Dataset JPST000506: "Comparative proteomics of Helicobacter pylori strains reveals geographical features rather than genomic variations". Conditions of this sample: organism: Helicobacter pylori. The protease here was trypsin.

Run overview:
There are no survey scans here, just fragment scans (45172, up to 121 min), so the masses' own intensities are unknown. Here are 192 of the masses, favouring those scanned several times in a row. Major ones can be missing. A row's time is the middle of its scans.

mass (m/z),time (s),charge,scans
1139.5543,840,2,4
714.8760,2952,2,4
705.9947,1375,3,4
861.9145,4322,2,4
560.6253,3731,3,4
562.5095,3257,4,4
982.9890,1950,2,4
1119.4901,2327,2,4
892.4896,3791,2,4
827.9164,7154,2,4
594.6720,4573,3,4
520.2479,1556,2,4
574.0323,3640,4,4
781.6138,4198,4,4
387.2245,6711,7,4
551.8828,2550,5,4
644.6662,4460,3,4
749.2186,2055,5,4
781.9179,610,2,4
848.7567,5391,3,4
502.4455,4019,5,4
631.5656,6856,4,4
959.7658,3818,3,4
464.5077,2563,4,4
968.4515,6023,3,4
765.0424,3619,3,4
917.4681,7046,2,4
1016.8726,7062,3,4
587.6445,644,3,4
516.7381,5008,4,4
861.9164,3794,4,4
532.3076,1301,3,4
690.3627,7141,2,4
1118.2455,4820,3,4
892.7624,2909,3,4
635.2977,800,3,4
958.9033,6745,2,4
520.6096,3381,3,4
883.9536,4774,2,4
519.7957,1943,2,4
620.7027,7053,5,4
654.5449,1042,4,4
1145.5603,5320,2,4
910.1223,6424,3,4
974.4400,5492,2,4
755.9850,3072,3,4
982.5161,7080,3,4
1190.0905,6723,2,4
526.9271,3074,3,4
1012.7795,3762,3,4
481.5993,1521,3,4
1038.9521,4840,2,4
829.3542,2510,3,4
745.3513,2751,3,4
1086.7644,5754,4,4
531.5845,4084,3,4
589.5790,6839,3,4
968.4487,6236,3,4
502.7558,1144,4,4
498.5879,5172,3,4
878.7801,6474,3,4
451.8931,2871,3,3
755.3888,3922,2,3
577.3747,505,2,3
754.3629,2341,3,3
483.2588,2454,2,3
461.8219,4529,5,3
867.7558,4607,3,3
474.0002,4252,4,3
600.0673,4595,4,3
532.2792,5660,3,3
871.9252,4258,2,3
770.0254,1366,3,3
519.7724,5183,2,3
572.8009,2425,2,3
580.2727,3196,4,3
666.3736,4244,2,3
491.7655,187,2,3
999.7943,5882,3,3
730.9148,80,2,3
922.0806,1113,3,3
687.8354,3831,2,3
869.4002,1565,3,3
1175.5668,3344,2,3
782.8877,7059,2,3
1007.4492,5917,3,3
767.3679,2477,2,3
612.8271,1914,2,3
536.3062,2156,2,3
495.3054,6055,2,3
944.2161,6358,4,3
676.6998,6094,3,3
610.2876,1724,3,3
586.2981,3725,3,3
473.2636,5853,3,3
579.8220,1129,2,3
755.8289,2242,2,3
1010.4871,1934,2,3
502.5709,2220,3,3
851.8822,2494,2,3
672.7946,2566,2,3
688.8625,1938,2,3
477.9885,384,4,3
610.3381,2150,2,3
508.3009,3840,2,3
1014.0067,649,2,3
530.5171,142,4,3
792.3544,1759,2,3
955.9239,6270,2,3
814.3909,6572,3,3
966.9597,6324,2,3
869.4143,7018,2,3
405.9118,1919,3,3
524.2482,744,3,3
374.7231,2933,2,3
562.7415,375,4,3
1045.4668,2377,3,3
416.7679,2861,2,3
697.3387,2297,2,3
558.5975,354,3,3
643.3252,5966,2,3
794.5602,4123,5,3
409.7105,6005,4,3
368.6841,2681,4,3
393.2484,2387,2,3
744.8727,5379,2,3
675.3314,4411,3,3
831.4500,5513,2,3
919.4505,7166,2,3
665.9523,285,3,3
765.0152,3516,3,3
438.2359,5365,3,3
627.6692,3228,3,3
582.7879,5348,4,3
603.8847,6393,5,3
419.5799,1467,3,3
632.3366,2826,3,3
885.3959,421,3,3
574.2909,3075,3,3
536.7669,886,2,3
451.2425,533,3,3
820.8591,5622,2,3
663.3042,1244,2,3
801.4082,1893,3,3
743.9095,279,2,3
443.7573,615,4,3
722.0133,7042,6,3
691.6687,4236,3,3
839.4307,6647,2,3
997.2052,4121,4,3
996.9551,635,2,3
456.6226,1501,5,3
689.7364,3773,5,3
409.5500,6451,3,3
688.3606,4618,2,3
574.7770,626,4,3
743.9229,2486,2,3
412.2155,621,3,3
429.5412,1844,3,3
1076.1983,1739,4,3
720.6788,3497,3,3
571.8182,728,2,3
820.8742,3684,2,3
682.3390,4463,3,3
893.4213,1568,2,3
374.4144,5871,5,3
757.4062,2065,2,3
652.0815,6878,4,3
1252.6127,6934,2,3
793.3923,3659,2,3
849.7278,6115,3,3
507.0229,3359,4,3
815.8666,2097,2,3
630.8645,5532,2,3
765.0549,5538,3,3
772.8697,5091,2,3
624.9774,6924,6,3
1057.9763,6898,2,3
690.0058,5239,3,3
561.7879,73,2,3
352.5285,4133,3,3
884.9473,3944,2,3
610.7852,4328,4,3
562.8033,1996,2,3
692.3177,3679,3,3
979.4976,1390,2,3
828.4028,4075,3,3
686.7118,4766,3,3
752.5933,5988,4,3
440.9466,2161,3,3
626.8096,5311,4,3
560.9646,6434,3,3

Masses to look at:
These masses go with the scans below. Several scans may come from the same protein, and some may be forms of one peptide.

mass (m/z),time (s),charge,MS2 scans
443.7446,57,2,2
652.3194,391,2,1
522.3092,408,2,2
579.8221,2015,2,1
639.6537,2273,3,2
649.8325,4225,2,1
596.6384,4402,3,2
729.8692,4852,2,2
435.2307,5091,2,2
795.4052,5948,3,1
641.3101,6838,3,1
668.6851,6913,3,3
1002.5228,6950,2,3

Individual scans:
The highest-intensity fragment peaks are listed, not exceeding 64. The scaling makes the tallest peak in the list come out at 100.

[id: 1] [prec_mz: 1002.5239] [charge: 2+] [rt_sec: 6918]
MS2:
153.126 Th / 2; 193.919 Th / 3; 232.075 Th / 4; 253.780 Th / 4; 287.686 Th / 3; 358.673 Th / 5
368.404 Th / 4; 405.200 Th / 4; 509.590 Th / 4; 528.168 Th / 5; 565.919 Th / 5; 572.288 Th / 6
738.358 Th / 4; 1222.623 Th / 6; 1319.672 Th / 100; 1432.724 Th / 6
Rank 1: AC(cam)LGVALPPYGAGAPTYAVR [tentative]
Protein: Outer membrane protein (BB432_00130, A0AAX0RKH7), if the peptide is right
Peak labels:
232.075 b2
572.288 b6
1222.623 y12
1319.672 y13

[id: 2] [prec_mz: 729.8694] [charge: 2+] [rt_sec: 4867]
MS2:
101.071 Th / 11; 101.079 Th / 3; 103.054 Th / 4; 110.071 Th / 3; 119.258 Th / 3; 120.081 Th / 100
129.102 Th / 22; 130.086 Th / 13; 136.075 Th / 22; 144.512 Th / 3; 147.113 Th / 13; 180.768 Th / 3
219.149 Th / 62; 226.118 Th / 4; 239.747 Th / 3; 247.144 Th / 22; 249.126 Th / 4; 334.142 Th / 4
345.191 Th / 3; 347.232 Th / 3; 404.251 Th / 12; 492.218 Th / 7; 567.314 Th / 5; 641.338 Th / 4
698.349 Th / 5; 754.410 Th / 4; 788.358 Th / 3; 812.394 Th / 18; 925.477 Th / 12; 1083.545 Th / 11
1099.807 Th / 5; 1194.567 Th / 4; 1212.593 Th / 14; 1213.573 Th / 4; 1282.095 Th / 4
Rank 1: VFEGTINMYGSIK [confident]
Protein: DUF2130 domain-containing protein (F7218_06250, A0A7K1P1I7)
Peak labels:
120.081 imm. F
129.102 y1-H2O
130.086 y1-NH3
136.075 imm. Y
147.113 y1
219.149 a2
247.144 b2
334.142 int FEG
347.232 y3
404.251 y4
567.314 y5
698.349 y6
812.394 y7
925.477 y8
1083.545 y10
1194.567 y11-H2O
1212.593 y11

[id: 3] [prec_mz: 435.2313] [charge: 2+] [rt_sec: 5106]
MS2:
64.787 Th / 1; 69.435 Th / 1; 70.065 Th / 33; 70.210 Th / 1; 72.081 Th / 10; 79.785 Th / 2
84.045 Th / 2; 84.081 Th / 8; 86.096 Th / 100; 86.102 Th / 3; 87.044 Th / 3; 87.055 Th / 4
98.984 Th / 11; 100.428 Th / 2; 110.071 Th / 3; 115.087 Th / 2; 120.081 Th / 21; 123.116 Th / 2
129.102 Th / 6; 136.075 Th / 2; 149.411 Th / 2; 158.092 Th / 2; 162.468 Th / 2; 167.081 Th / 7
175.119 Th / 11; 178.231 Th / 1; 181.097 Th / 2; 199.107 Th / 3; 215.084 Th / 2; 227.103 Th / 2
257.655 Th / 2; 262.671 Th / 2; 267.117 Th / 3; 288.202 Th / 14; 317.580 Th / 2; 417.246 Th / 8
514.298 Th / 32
Rank 1: (pyro)-QMLPEIR [fairly confident]
Protein: Outer membrane protein (BB432_00130, A0AAX0RKH7)
Peak labels:
70.065 imm. P
84.045 a1
86.096 imm. L/I
158.092 y1-NH3
175.119 y1
199.107 int PE-CO
215.084 a2
227.103 int PE
257.655 y4^2+
288.202 y2
417.246 y3
514.298 y4

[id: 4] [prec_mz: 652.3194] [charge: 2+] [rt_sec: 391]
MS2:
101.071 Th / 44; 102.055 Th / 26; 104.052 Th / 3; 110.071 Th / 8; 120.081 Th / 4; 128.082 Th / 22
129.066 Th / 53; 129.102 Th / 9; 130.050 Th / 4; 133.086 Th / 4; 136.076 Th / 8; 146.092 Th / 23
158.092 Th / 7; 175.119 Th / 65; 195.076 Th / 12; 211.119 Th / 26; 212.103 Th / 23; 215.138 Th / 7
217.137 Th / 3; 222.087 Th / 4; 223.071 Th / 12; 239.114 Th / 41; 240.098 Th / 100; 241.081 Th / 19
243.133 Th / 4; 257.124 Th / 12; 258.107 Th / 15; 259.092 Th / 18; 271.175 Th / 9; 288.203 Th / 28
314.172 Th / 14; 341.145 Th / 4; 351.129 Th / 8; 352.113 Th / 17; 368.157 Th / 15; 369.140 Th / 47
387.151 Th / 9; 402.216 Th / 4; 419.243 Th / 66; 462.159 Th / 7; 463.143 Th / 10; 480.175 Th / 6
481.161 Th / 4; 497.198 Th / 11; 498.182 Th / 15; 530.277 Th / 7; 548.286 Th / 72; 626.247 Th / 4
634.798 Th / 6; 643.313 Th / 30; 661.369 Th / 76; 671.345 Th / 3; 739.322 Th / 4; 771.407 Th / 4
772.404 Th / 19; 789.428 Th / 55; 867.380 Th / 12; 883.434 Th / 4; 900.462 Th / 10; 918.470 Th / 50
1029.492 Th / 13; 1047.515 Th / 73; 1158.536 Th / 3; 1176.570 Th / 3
Rank 1: QQEEQLEMLR [confident]
Protein: DUF2130 domain-containing protein (F7218_06250, A0A7K1P1I7)
Peak labels:
101.071 a1
102.055 imm. E
104.052 imm. M
158.092 y1-NH3
175.119 y1
215.138 int LE-CO
239.114 b2-H2O
240.098 b2-NH3
241.081 int EE-H2O
243.133 int LE
257.124 b2
258.107 int QE
259.092 int EE
271.175 y2-NH3
288.203 y2
368.157 b3-H2O
369.140 b3-NH3
387.151 int QEE
402.216 y3-NH3
419.243 y3
497.198 b4-H2O
498.182 b4-NH3
530.277 y4-H2O
548.286 y4
643.313 prec-H2O^2+
661.369 y5
739.322 b6-NH3
772.404 y6-NH3
789.428 y6
867.380 b7-H2O
900.462 y7-H2O
918.470 y7
1047.515 y8
1158.536 y9-NH3

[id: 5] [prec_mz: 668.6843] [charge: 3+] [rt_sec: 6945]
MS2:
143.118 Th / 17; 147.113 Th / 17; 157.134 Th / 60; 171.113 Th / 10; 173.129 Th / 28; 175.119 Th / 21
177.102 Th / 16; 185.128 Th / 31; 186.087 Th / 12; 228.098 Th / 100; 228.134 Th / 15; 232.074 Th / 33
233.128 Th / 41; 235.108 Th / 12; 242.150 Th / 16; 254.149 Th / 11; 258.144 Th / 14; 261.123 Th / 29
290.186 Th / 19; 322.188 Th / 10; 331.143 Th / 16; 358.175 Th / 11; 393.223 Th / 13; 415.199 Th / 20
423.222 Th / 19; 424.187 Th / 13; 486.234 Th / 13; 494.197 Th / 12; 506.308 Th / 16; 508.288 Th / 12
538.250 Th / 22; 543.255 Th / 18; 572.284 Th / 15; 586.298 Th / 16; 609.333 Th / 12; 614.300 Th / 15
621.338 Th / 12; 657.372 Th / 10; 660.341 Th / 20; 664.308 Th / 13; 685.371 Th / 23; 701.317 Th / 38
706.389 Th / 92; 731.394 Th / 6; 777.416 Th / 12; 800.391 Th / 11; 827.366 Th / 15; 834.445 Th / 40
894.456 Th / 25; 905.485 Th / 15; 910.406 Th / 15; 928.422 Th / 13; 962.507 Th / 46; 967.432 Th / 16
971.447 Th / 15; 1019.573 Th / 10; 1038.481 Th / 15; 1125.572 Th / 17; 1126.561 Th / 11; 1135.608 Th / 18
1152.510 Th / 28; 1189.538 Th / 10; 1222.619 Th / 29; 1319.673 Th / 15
Rank 1: AC(cam)LGVALPPYGAGAPTYAVR [confident]
Protein: Outer membrane protein (BB432_00130, A0AAX0RKH7)
Peak labels:
175.119 y1
186.087 int GAG
228.134 int GVA
232.074 b2
331.143 int C(cam)LG
358.175 int PPY
415.199 int PPYG
486.234 int PPYGA
508.288 y4
543.255 int PPYGAG
572.284 b6
609.333 y5
657.372 a7
660.341 y13^2+
685.371 b7
706.389 y6
777.416 y7
834.445 y8
905.485 y9
962.507 y10
1125.572 y11
1222.619 y12
1319.673 y13

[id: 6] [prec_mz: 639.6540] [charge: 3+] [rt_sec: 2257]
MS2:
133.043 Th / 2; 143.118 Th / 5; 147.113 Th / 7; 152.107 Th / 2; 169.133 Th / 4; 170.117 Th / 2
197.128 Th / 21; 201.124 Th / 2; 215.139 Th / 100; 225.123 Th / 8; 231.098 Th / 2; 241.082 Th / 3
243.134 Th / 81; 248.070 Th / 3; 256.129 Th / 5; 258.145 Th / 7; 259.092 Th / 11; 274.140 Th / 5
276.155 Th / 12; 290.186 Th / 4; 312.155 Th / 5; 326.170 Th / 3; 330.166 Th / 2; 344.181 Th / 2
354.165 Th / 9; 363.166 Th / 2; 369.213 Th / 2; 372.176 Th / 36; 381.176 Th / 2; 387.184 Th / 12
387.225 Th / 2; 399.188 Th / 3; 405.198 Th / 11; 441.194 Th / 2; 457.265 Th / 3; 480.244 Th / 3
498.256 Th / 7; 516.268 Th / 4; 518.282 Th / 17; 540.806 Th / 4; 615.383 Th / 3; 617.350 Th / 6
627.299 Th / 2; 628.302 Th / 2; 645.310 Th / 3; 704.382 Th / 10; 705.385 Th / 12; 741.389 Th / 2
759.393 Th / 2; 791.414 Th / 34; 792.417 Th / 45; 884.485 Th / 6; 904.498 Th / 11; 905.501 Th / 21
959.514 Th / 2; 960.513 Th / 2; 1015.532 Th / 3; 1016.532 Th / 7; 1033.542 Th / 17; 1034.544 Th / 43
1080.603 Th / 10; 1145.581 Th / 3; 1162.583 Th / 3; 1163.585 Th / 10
Rank 1: ELEQKEEALK(cam)EQEEK [tentative]; ELEQKEEALKE(cam)QEEK [doubtful]
Same sequence; the site is what is uncertain.
Protein: a variant or close relative of DUF2130 domain-containing protein (F7218_06250, A0A7K1P1I7), if the peptide is right
Peak labels, assuming the first:
147.113 y1
215.139 a2
225.123 b2-H2O
231.098 int EE-CO
241.082 int EE-H2O
243.134 b2
258.145 y2-H2O
259.092 int EE
276.155 y2
344.181 a3
354.165 b3-H2O
372.176 b3
387.184 y3-H2O
405.198 y3
516.268 y8^2+
645.310 y10^2+

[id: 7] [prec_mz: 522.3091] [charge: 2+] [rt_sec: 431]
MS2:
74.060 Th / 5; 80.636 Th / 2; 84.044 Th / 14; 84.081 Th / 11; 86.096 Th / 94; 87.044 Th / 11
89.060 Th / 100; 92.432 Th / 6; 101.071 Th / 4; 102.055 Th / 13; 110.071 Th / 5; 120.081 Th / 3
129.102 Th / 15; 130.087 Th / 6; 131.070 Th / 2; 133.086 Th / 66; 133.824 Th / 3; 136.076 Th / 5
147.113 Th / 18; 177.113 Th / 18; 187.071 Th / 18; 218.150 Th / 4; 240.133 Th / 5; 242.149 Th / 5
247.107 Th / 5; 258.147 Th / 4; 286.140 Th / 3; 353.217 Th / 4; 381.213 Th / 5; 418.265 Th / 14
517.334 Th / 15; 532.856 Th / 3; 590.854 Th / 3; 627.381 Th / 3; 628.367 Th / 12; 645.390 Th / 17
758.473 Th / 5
Rank 1: EGVIQVSLAK [confident]
Protein: DUF2130 domain-containing protein (F7218_06250, A0A7K1P1I7)
Peak labels:
84.044 imm. E-H2O
84.081 imm. K-NH3
86.096 imm. L/I
101.071 imm. Q
102.055 a1
129.102 y1-H2O
130.087 y1-NH3
147.113 y1
187.071 b2
218.150 y2
242.149 int IQ
258.147 a3
286.140 b3
381.213 b4-H2O
418.265 y4
517.334 y5
627.381 y6-H2O
628.367 y6-NH3
645.390 y6
758.473 y7

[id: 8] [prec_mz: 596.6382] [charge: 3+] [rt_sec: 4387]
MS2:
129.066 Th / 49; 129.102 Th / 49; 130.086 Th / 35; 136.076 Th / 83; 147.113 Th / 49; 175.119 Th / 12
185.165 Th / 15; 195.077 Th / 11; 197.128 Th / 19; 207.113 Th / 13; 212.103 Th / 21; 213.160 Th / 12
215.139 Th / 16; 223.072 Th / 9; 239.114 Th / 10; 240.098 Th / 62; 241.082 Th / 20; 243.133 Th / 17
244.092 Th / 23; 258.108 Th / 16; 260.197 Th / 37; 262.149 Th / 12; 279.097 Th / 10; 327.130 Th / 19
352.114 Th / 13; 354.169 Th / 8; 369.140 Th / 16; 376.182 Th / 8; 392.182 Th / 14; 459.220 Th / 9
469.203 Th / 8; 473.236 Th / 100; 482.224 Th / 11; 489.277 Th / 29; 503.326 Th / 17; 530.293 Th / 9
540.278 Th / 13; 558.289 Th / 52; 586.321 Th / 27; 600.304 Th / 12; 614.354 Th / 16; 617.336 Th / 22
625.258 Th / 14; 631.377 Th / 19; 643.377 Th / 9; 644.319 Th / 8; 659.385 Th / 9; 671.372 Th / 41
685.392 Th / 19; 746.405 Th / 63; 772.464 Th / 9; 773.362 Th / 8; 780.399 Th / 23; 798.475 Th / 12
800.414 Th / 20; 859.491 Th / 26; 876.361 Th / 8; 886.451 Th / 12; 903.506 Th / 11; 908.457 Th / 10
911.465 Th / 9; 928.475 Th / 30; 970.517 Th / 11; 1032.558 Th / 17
Relative to scan 4, the neutral mass is about 484.27 Da heavier. Moved by the same mass: scan 4's y1 to 659.385 (y5 here), y2 to 772.464 (y6 here), y3 to 903.506 (y7 here), y4 to 1032.558 (y8 here).
Rank 1: QQEEQLEMLRNELK [fairly confident]
Protein: DUF2130 domain-containing protein (F7218_06250, A0A7K1P1I7)
Peak labels:
129.102 y1-H2O
130.086 y1-NH3
147.113 y1
239.114 b2-H2O
240.098 b2-NH3
260.197 y2
369.140 b3-NH3
625.258 b5-H2O
659.385 y5
772.464 y6
903.506 y7
1032.558 y8
Likely interfering peptide: YDILNEEQYQNISR (3+), giving y1 175.119, y2 262.149, b2 279.097, b3 392.182, y4 489.277, y5 617.336, y6 780.399, y7 908.457

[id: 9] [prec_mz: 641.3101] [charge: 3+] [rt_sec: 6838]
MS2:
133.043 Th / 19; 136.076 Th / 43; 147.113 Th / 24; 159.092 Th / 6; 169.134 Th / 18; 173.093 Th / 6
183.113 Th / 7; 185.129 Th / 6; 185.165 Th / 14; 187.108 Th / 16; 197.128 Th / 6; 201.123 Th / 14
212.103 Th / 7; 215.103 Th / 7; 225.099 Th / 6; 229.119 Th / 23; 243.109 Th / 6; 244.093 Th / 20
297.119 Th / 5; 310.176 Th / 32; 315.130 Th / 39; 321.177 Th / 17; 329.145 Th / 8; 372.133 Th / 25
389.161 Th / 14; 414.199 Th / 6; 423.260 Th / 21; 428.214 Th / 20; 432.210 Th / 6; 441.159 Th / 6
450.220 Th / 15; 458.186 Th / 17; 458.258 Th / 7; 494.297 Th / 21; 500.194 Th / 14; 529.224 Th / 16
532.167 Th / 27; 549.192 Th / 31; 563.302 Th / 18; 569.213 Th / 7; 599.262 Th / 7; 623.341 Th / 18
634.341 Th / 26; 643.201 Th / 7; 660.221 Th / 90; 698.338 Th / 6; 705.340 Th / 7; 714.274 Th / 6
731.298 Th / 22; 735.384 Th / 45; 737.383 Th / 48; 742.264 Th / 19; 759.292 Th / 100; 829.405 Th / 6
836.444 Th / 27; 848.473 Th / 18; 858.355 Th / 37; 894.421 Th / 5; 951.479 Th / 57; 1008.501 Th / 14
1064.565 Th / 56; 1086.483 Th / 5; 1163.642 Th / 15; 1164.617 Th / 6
Rank 1: C(cam)PNC(cam)QVVIDVNEALYK [confident]
Protein: DUF2130 domain-containing protein (F7218_06250, A0A7K1P1I7)
Peak labels:
133.043 a1
136.076 imm. Y
147.113 y1
185.129 int AL
187.108 int DV-CO
201.123 int ID-CO
212.103 int PN
215.103 int DV
229.119 int ID
244.093 int NE
297.119 int NEA-H2O
310.176 y2
315.130 int NEA
329.145 int DVN
372.133 b3
414.199 int VNEA
423.260 y3
428.214 int NEAL
458.186 int DVNE
494.297 y4
500.194 int PNC(cam)Q
532.167 b4
599.262 int PNC(cam)QV
623.341 y5
643.201 b5-NH3
660.221 b5
731.298 a6
737.383 y6
742.264 b6-NH3
759.292 b6
836.444 y7
858.355 b7
951.479 y8
1064.565 y9
1086.483 b9
1163.642 y10

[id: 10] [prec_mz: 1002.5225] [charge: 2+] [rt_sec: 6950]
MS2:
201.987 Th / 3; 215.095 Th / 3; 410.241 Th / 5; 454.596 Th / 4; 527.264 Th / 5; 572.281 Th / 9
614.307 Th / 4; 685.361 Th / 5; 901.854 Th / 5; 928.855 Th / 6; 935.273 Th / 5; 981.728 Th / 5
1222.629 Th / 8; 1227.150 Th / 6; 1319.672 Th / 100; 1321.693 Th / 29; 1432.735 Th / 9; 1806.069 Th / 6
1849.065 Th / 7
Same neutral mass as scan 5, at another charge and at about the same time. Shared peaks include scan 5's b6, b7, y12 and y13.
Rank 1: AC(cam)LGVALPPYGAGAPTYAVR [tentative]
Protein: Outer membrane protein (BB432_00130, A0AAX0RKH7), if the peptide is right
Peak labels:
572.281 b6
685.361 b7
1222.629 y12
1319.672 y13
1432.735 y14

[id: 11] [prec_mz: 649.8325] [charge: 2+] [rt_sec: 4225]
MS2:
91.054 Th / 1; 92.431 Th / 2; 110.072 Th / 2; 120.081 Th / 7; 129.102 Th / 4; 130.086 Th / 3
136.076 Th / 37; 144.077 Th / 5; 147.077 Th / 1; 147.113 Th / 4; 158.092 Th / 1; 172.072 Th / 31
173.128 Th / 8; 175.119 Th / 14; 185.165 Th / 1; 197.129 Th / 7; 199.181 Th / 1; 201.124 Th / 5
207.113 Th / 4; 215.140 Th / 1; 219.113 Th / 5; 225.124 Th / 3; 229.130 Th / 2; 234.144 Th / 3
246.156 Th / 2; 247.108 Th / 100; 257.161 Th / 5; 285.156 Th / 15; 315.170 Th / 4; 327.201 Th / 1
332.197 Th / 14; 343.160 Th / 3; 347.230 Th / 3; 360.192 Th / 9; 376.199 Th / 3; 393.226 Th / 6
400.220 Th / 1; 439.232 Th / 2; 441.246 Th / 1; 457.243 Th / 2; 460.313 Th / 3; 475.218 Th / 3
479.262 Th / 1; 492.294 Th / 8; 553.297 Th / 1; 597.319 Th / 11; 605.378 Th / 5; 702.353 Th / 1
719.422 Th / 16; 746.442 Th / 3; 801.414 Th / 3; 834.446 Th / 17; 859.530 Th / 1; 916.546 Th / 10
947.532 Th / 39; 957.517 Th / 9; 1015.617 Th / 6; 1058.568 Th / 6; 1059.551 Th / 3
Rank 1: no peptide assigned

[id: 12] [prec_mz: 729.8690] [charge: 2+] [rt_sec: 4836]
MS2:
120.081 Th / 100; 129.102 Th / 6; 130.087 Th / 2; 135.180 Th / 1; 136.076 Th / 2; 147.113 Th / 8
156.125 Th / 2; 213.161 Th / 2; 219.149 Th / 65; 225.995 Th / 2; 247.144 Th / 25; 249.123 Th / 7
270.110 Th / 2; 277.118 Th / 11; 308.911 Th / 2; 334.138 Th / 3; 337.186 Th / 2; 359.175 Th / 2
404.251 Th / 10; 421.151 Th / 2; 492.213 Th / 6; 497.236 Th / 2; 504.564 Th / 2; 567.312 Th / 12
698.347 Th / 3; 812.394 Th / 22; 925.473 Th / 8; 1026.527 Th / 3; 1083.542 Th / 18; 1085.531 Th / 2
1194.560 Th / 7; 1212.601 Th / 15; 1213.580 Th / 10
Same precursor as scan 2. Shared peaks include that scan's y1, y4, y5, y6, y7, y8, y10 and y11.
Rank 1: VFEGTINMYGSIK [confident]
Protein: DUF2130 domain-containing protein (F7218_06250, A0A7K1P1I7)
Peak labels:
120.081 imm. F
129.102 y1-H2O
130.087 y1-NH3
136.076 imm. Y
147.113 y1
219.149 a2
247.144 b2
249.123 int FE-CO
277.118 int FE
334.138 int FEG
359.175 int INM
404.251 y4
567.312 y5
698.347 y6
812.394 y7
925.473 y8
1026.527 y9
1083.542 y10
1194.560 y11-H2O
1212.601 y11

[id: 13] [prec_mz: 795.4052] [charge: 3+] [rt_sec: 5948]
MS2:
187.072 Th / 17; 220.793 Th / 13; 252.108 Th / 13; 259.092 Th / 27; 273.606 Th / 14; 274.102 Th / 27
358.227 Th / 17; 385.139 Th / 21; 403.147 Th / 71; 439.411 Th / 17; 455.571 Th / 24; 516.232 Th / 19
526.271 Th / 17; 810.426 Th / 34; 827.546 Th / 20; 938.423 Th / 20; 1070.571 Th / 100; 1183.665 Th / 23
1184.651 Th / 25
Rank 1: SGEEIYSANHLIFLGNIHNGAK [fairly confident]
Protein: Probable septum site-determining protein MinC (minC, A0A3N5CK16)
Peak labels:
187.072 int GE
252.108 int NH
259.092 int EE
274.102 b3
385.139 b4-H2O
403.147 b4
516.232 b5
526.271 y5
810.426 y8
1070.571 y10
1183.665 y11

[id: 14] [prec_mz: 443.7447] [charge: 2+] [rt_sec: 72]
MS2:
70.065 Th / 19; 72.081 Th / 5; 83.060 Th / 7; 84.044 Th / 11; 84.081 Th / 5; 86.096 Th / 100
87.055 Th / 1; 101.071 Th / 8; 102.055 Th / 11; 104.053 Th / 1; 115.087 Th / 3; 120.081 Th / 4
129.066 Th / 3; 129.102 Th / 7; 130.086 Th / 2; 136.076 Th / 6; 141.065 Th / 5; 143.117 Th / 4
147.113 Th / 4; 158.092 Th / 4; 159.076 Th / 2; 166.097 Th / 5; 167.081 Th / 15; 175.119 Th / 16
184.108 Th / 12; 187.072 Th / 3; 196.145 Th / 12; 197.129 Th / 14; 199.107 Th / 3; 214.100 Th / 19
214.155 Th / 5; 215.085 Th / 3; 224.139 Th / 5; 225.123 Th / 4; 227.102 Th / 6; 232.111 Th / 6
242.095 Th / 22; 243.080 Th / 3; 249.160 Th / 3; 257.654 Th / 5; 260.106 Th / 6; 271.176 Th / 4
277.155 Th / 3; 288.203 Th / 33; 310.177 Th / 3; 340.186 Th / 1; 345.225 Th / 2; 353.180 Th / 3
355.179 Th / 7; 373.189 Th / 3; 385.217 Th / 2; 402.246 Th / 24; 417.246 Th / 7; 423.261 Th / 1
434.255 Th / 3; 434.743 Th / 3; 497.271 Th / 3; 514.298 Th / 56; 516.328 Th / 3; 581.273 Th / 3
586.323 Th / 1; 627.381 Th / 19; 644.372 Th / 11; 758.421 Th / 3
Against scan 3, this peptide measures about 17.03 Da heavier. Recurring here: that scan's y1, y2, y3, y4 and y4^2+.
Rank 1: QMLPEIR [confident]
Protein: Outer membrane protein (BB432_00130, A0AAX0RKH7)
Peak labels:
70.065 imm. P
84.044 imm. E-H2O
86.096 imm. L/I
101.071 a1
102.055 imm. E
104.053 imm. M
158.092 y1-NH3
175.119 y1
199.107 int PE-CO
227.102 int PE
232.111 a2
242.095 b2-H2O
243.080 b2-NH3
257.654 y4^2+
260.106 b2
271.176 y2-NH3
288.203 y2
340.186 int LPE
355.179 b3-H2O
373.189 b3
417.246 y3
434.743 prec-H2O^2+
497.271 y4-NH3
514.298 y4
581.273 b5-H2O
627.381 y5
758.421 y6

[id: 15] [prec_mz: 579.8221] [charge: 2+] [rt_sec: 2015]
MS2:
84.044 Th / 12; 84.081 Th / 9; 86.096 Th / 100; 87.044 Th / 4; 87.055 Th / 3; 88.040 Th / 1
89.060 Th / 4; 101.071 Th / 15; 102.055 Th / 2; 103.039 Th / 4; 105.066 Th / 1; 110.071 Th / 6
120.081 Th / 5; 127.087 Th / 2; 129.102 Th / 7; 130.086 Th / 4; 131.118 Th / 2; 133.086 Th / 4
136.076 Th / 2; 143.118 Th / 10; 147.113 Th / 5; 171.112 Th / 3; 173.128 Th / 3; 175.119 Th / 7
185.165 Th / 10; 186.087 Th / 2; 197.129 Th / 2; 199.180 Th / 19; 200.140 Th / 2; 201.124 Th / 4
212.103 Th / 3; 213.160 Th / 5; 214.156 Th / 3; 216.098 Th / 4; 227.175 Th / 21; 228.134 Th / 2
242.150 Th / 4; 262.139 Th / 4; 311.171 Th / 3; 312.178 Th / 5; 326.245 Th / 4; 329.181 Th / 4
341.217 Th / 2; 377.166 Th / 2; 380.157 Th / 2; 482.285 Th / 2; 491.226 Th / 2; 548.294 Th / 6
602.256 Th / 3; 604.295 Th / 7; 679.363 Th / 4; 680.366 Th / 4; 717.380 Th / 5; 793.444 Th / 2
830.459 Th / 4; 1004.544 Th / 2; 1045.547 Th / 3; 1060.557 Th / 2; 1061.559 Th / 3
Rank 1: ISQLINLDDK [confident]
Protein: Outer membrane protein (lptD, A0A377IPK7)
Peak labels:
84.044 imm. Q-NH3
84.081 imm. K-NH3
86.096 imm. L/I
87.055 imm. N
88.040 imm. D
101.071 imm. Q
129.102 y1-H2O
130.086 y1-NH3
147.113 y1
173.128 a2
199.180 int LI-CO
200.140 int IN-CO
201.124 b2
214.156 int QL-CO
216.098 int SQ
227.175 int LI
228.134 int IN
242.150 int QL
262.139 y2
311.171 b3-H2O
329.181 b3
341.217 int LIN
377.166 y3
604.295 y5
717.380 y6
830.459 y7
1045.547 y9

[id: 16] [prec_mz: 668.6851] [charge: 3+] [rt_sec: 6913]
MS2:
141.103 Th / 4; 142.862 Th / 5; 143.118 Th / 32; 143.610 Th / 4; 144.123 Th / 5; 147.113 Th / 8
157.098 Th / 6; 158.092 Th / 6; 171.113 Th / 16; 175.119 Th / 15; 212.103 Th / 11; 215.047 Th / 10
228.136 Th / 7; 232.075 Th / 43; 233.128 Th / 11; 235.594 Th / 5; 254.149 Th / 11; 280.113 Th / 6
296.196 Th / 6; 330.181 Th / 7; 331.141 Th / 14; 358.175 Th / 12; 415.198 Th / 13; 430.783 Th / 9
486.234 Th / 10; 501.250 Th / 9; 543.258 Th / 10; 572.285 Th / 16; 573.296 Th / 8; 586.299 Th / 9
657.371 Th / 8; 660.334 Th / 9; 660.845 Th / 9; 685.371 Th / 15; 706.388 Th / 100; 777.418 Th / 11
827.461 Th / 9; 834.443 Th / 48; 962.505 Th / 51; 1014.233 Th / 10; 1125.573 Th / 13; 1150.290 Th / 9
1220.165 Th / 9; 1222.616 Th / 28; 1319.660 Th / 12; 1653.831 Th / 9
Same precursor as scan 5. Shared peaks include that scan's y6, y7, y8, y10, y11, y12, y13 and y13^2+.
Rank 1: AC(cam)LGVALPPYGAGAPTYAVR [confident]
Protein: Outer membrane protein (BB432_00130, A0AAX0RKH7)
Peak labels:
143.118 int LG-CO
144.123 int LG-CO isotope
157.098 int GV
158.092 y1-NH3
171.113 int LG
175.119 y1
228.136 int GVA
232.075 b2
331.141 int C(cam)LG
358.175 int PPY
415.198 int PPYG
486.234 int PPYGA
501.250 b5
543.258 int PPYGAG
572.285 b6
657.371 a7
660.334 y13^2+
685.371 b7
706.388 y6
777.418 y7
834.443 y8
962.505 y10
1125.573 y11
1222.616 y12
1319.660 y13

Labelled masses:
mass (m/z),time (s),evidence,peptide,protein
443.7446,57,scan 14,QMLPEIR,Outer membrane protein (A0AAX0RKH7)
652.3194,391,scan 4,QQEEQLEMLR,DUF2130 domain-containing protein (A0A7K1P1I7)
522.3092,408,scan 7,EGVIQVSLAK,DUF2130 domain-containing protein (A0A7K1P1I7)
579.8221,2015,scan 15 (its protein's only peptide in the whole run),ISQLINLDDK,lptD (rests on one peptide)
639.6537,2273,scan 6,ELEQKEEALK(cam)EQEEK (only a guess),"a variant or close relative of DUF2130 domain-containing protein (A0A7K1P1I7), if the peptide is right"
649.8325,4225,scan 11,not assigned,-
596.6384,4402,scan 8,QQEEQLEMLRNELK,DUF2130 domain-containing protein (A0A7K1P1I7)
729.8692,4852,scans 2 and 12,VFEGTINMYGSIK,DUF2130 domain-containing protein (A0A7K1P1I7)
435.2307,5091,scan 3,(pyro)-QMLPEIR,Outer membrane protein (A0AAX0RKH7)
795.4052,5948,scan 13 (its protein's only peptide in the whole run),SGEEIYSANHLIFLGNIHNGAK,minC (rests on one peptide)
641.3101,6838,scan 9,C(cam)PNC(cam)QVVIDVNEALYK,DUF2130 domain-containing protein (A0A7K1P1I7)
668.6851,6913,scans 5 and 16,AC(cam)LGVALPPYGAGAPTYAVR,Outer membrane protein (A0AAX0RKH7)
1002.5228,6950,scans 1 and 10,AC(cam)LGVALPPYGAGAPTYAVR (uncertain),"Outer membrane protein (A0AAX0RKH7), if the peptide is right"

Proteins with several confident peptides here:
- Scans 2, 4, 7, 8, 9 and 12: 5 peptides of DUF2130 domain-containing protein (F7218_06250, A0A7K1P1I7). These scans cover residues 11-26, 185-198, 327-336 and 397-409 of its 433 residues. Scan 6 may belong here too.
- Scans 3, 5, 14 and 16: 2 peptides of Outer membrane protein (BB432_00130, A0AAX0RKH7). These scans cover residues 29-35 and 108-127 of its 225 residues. Scans 1 and 10 may belong here too.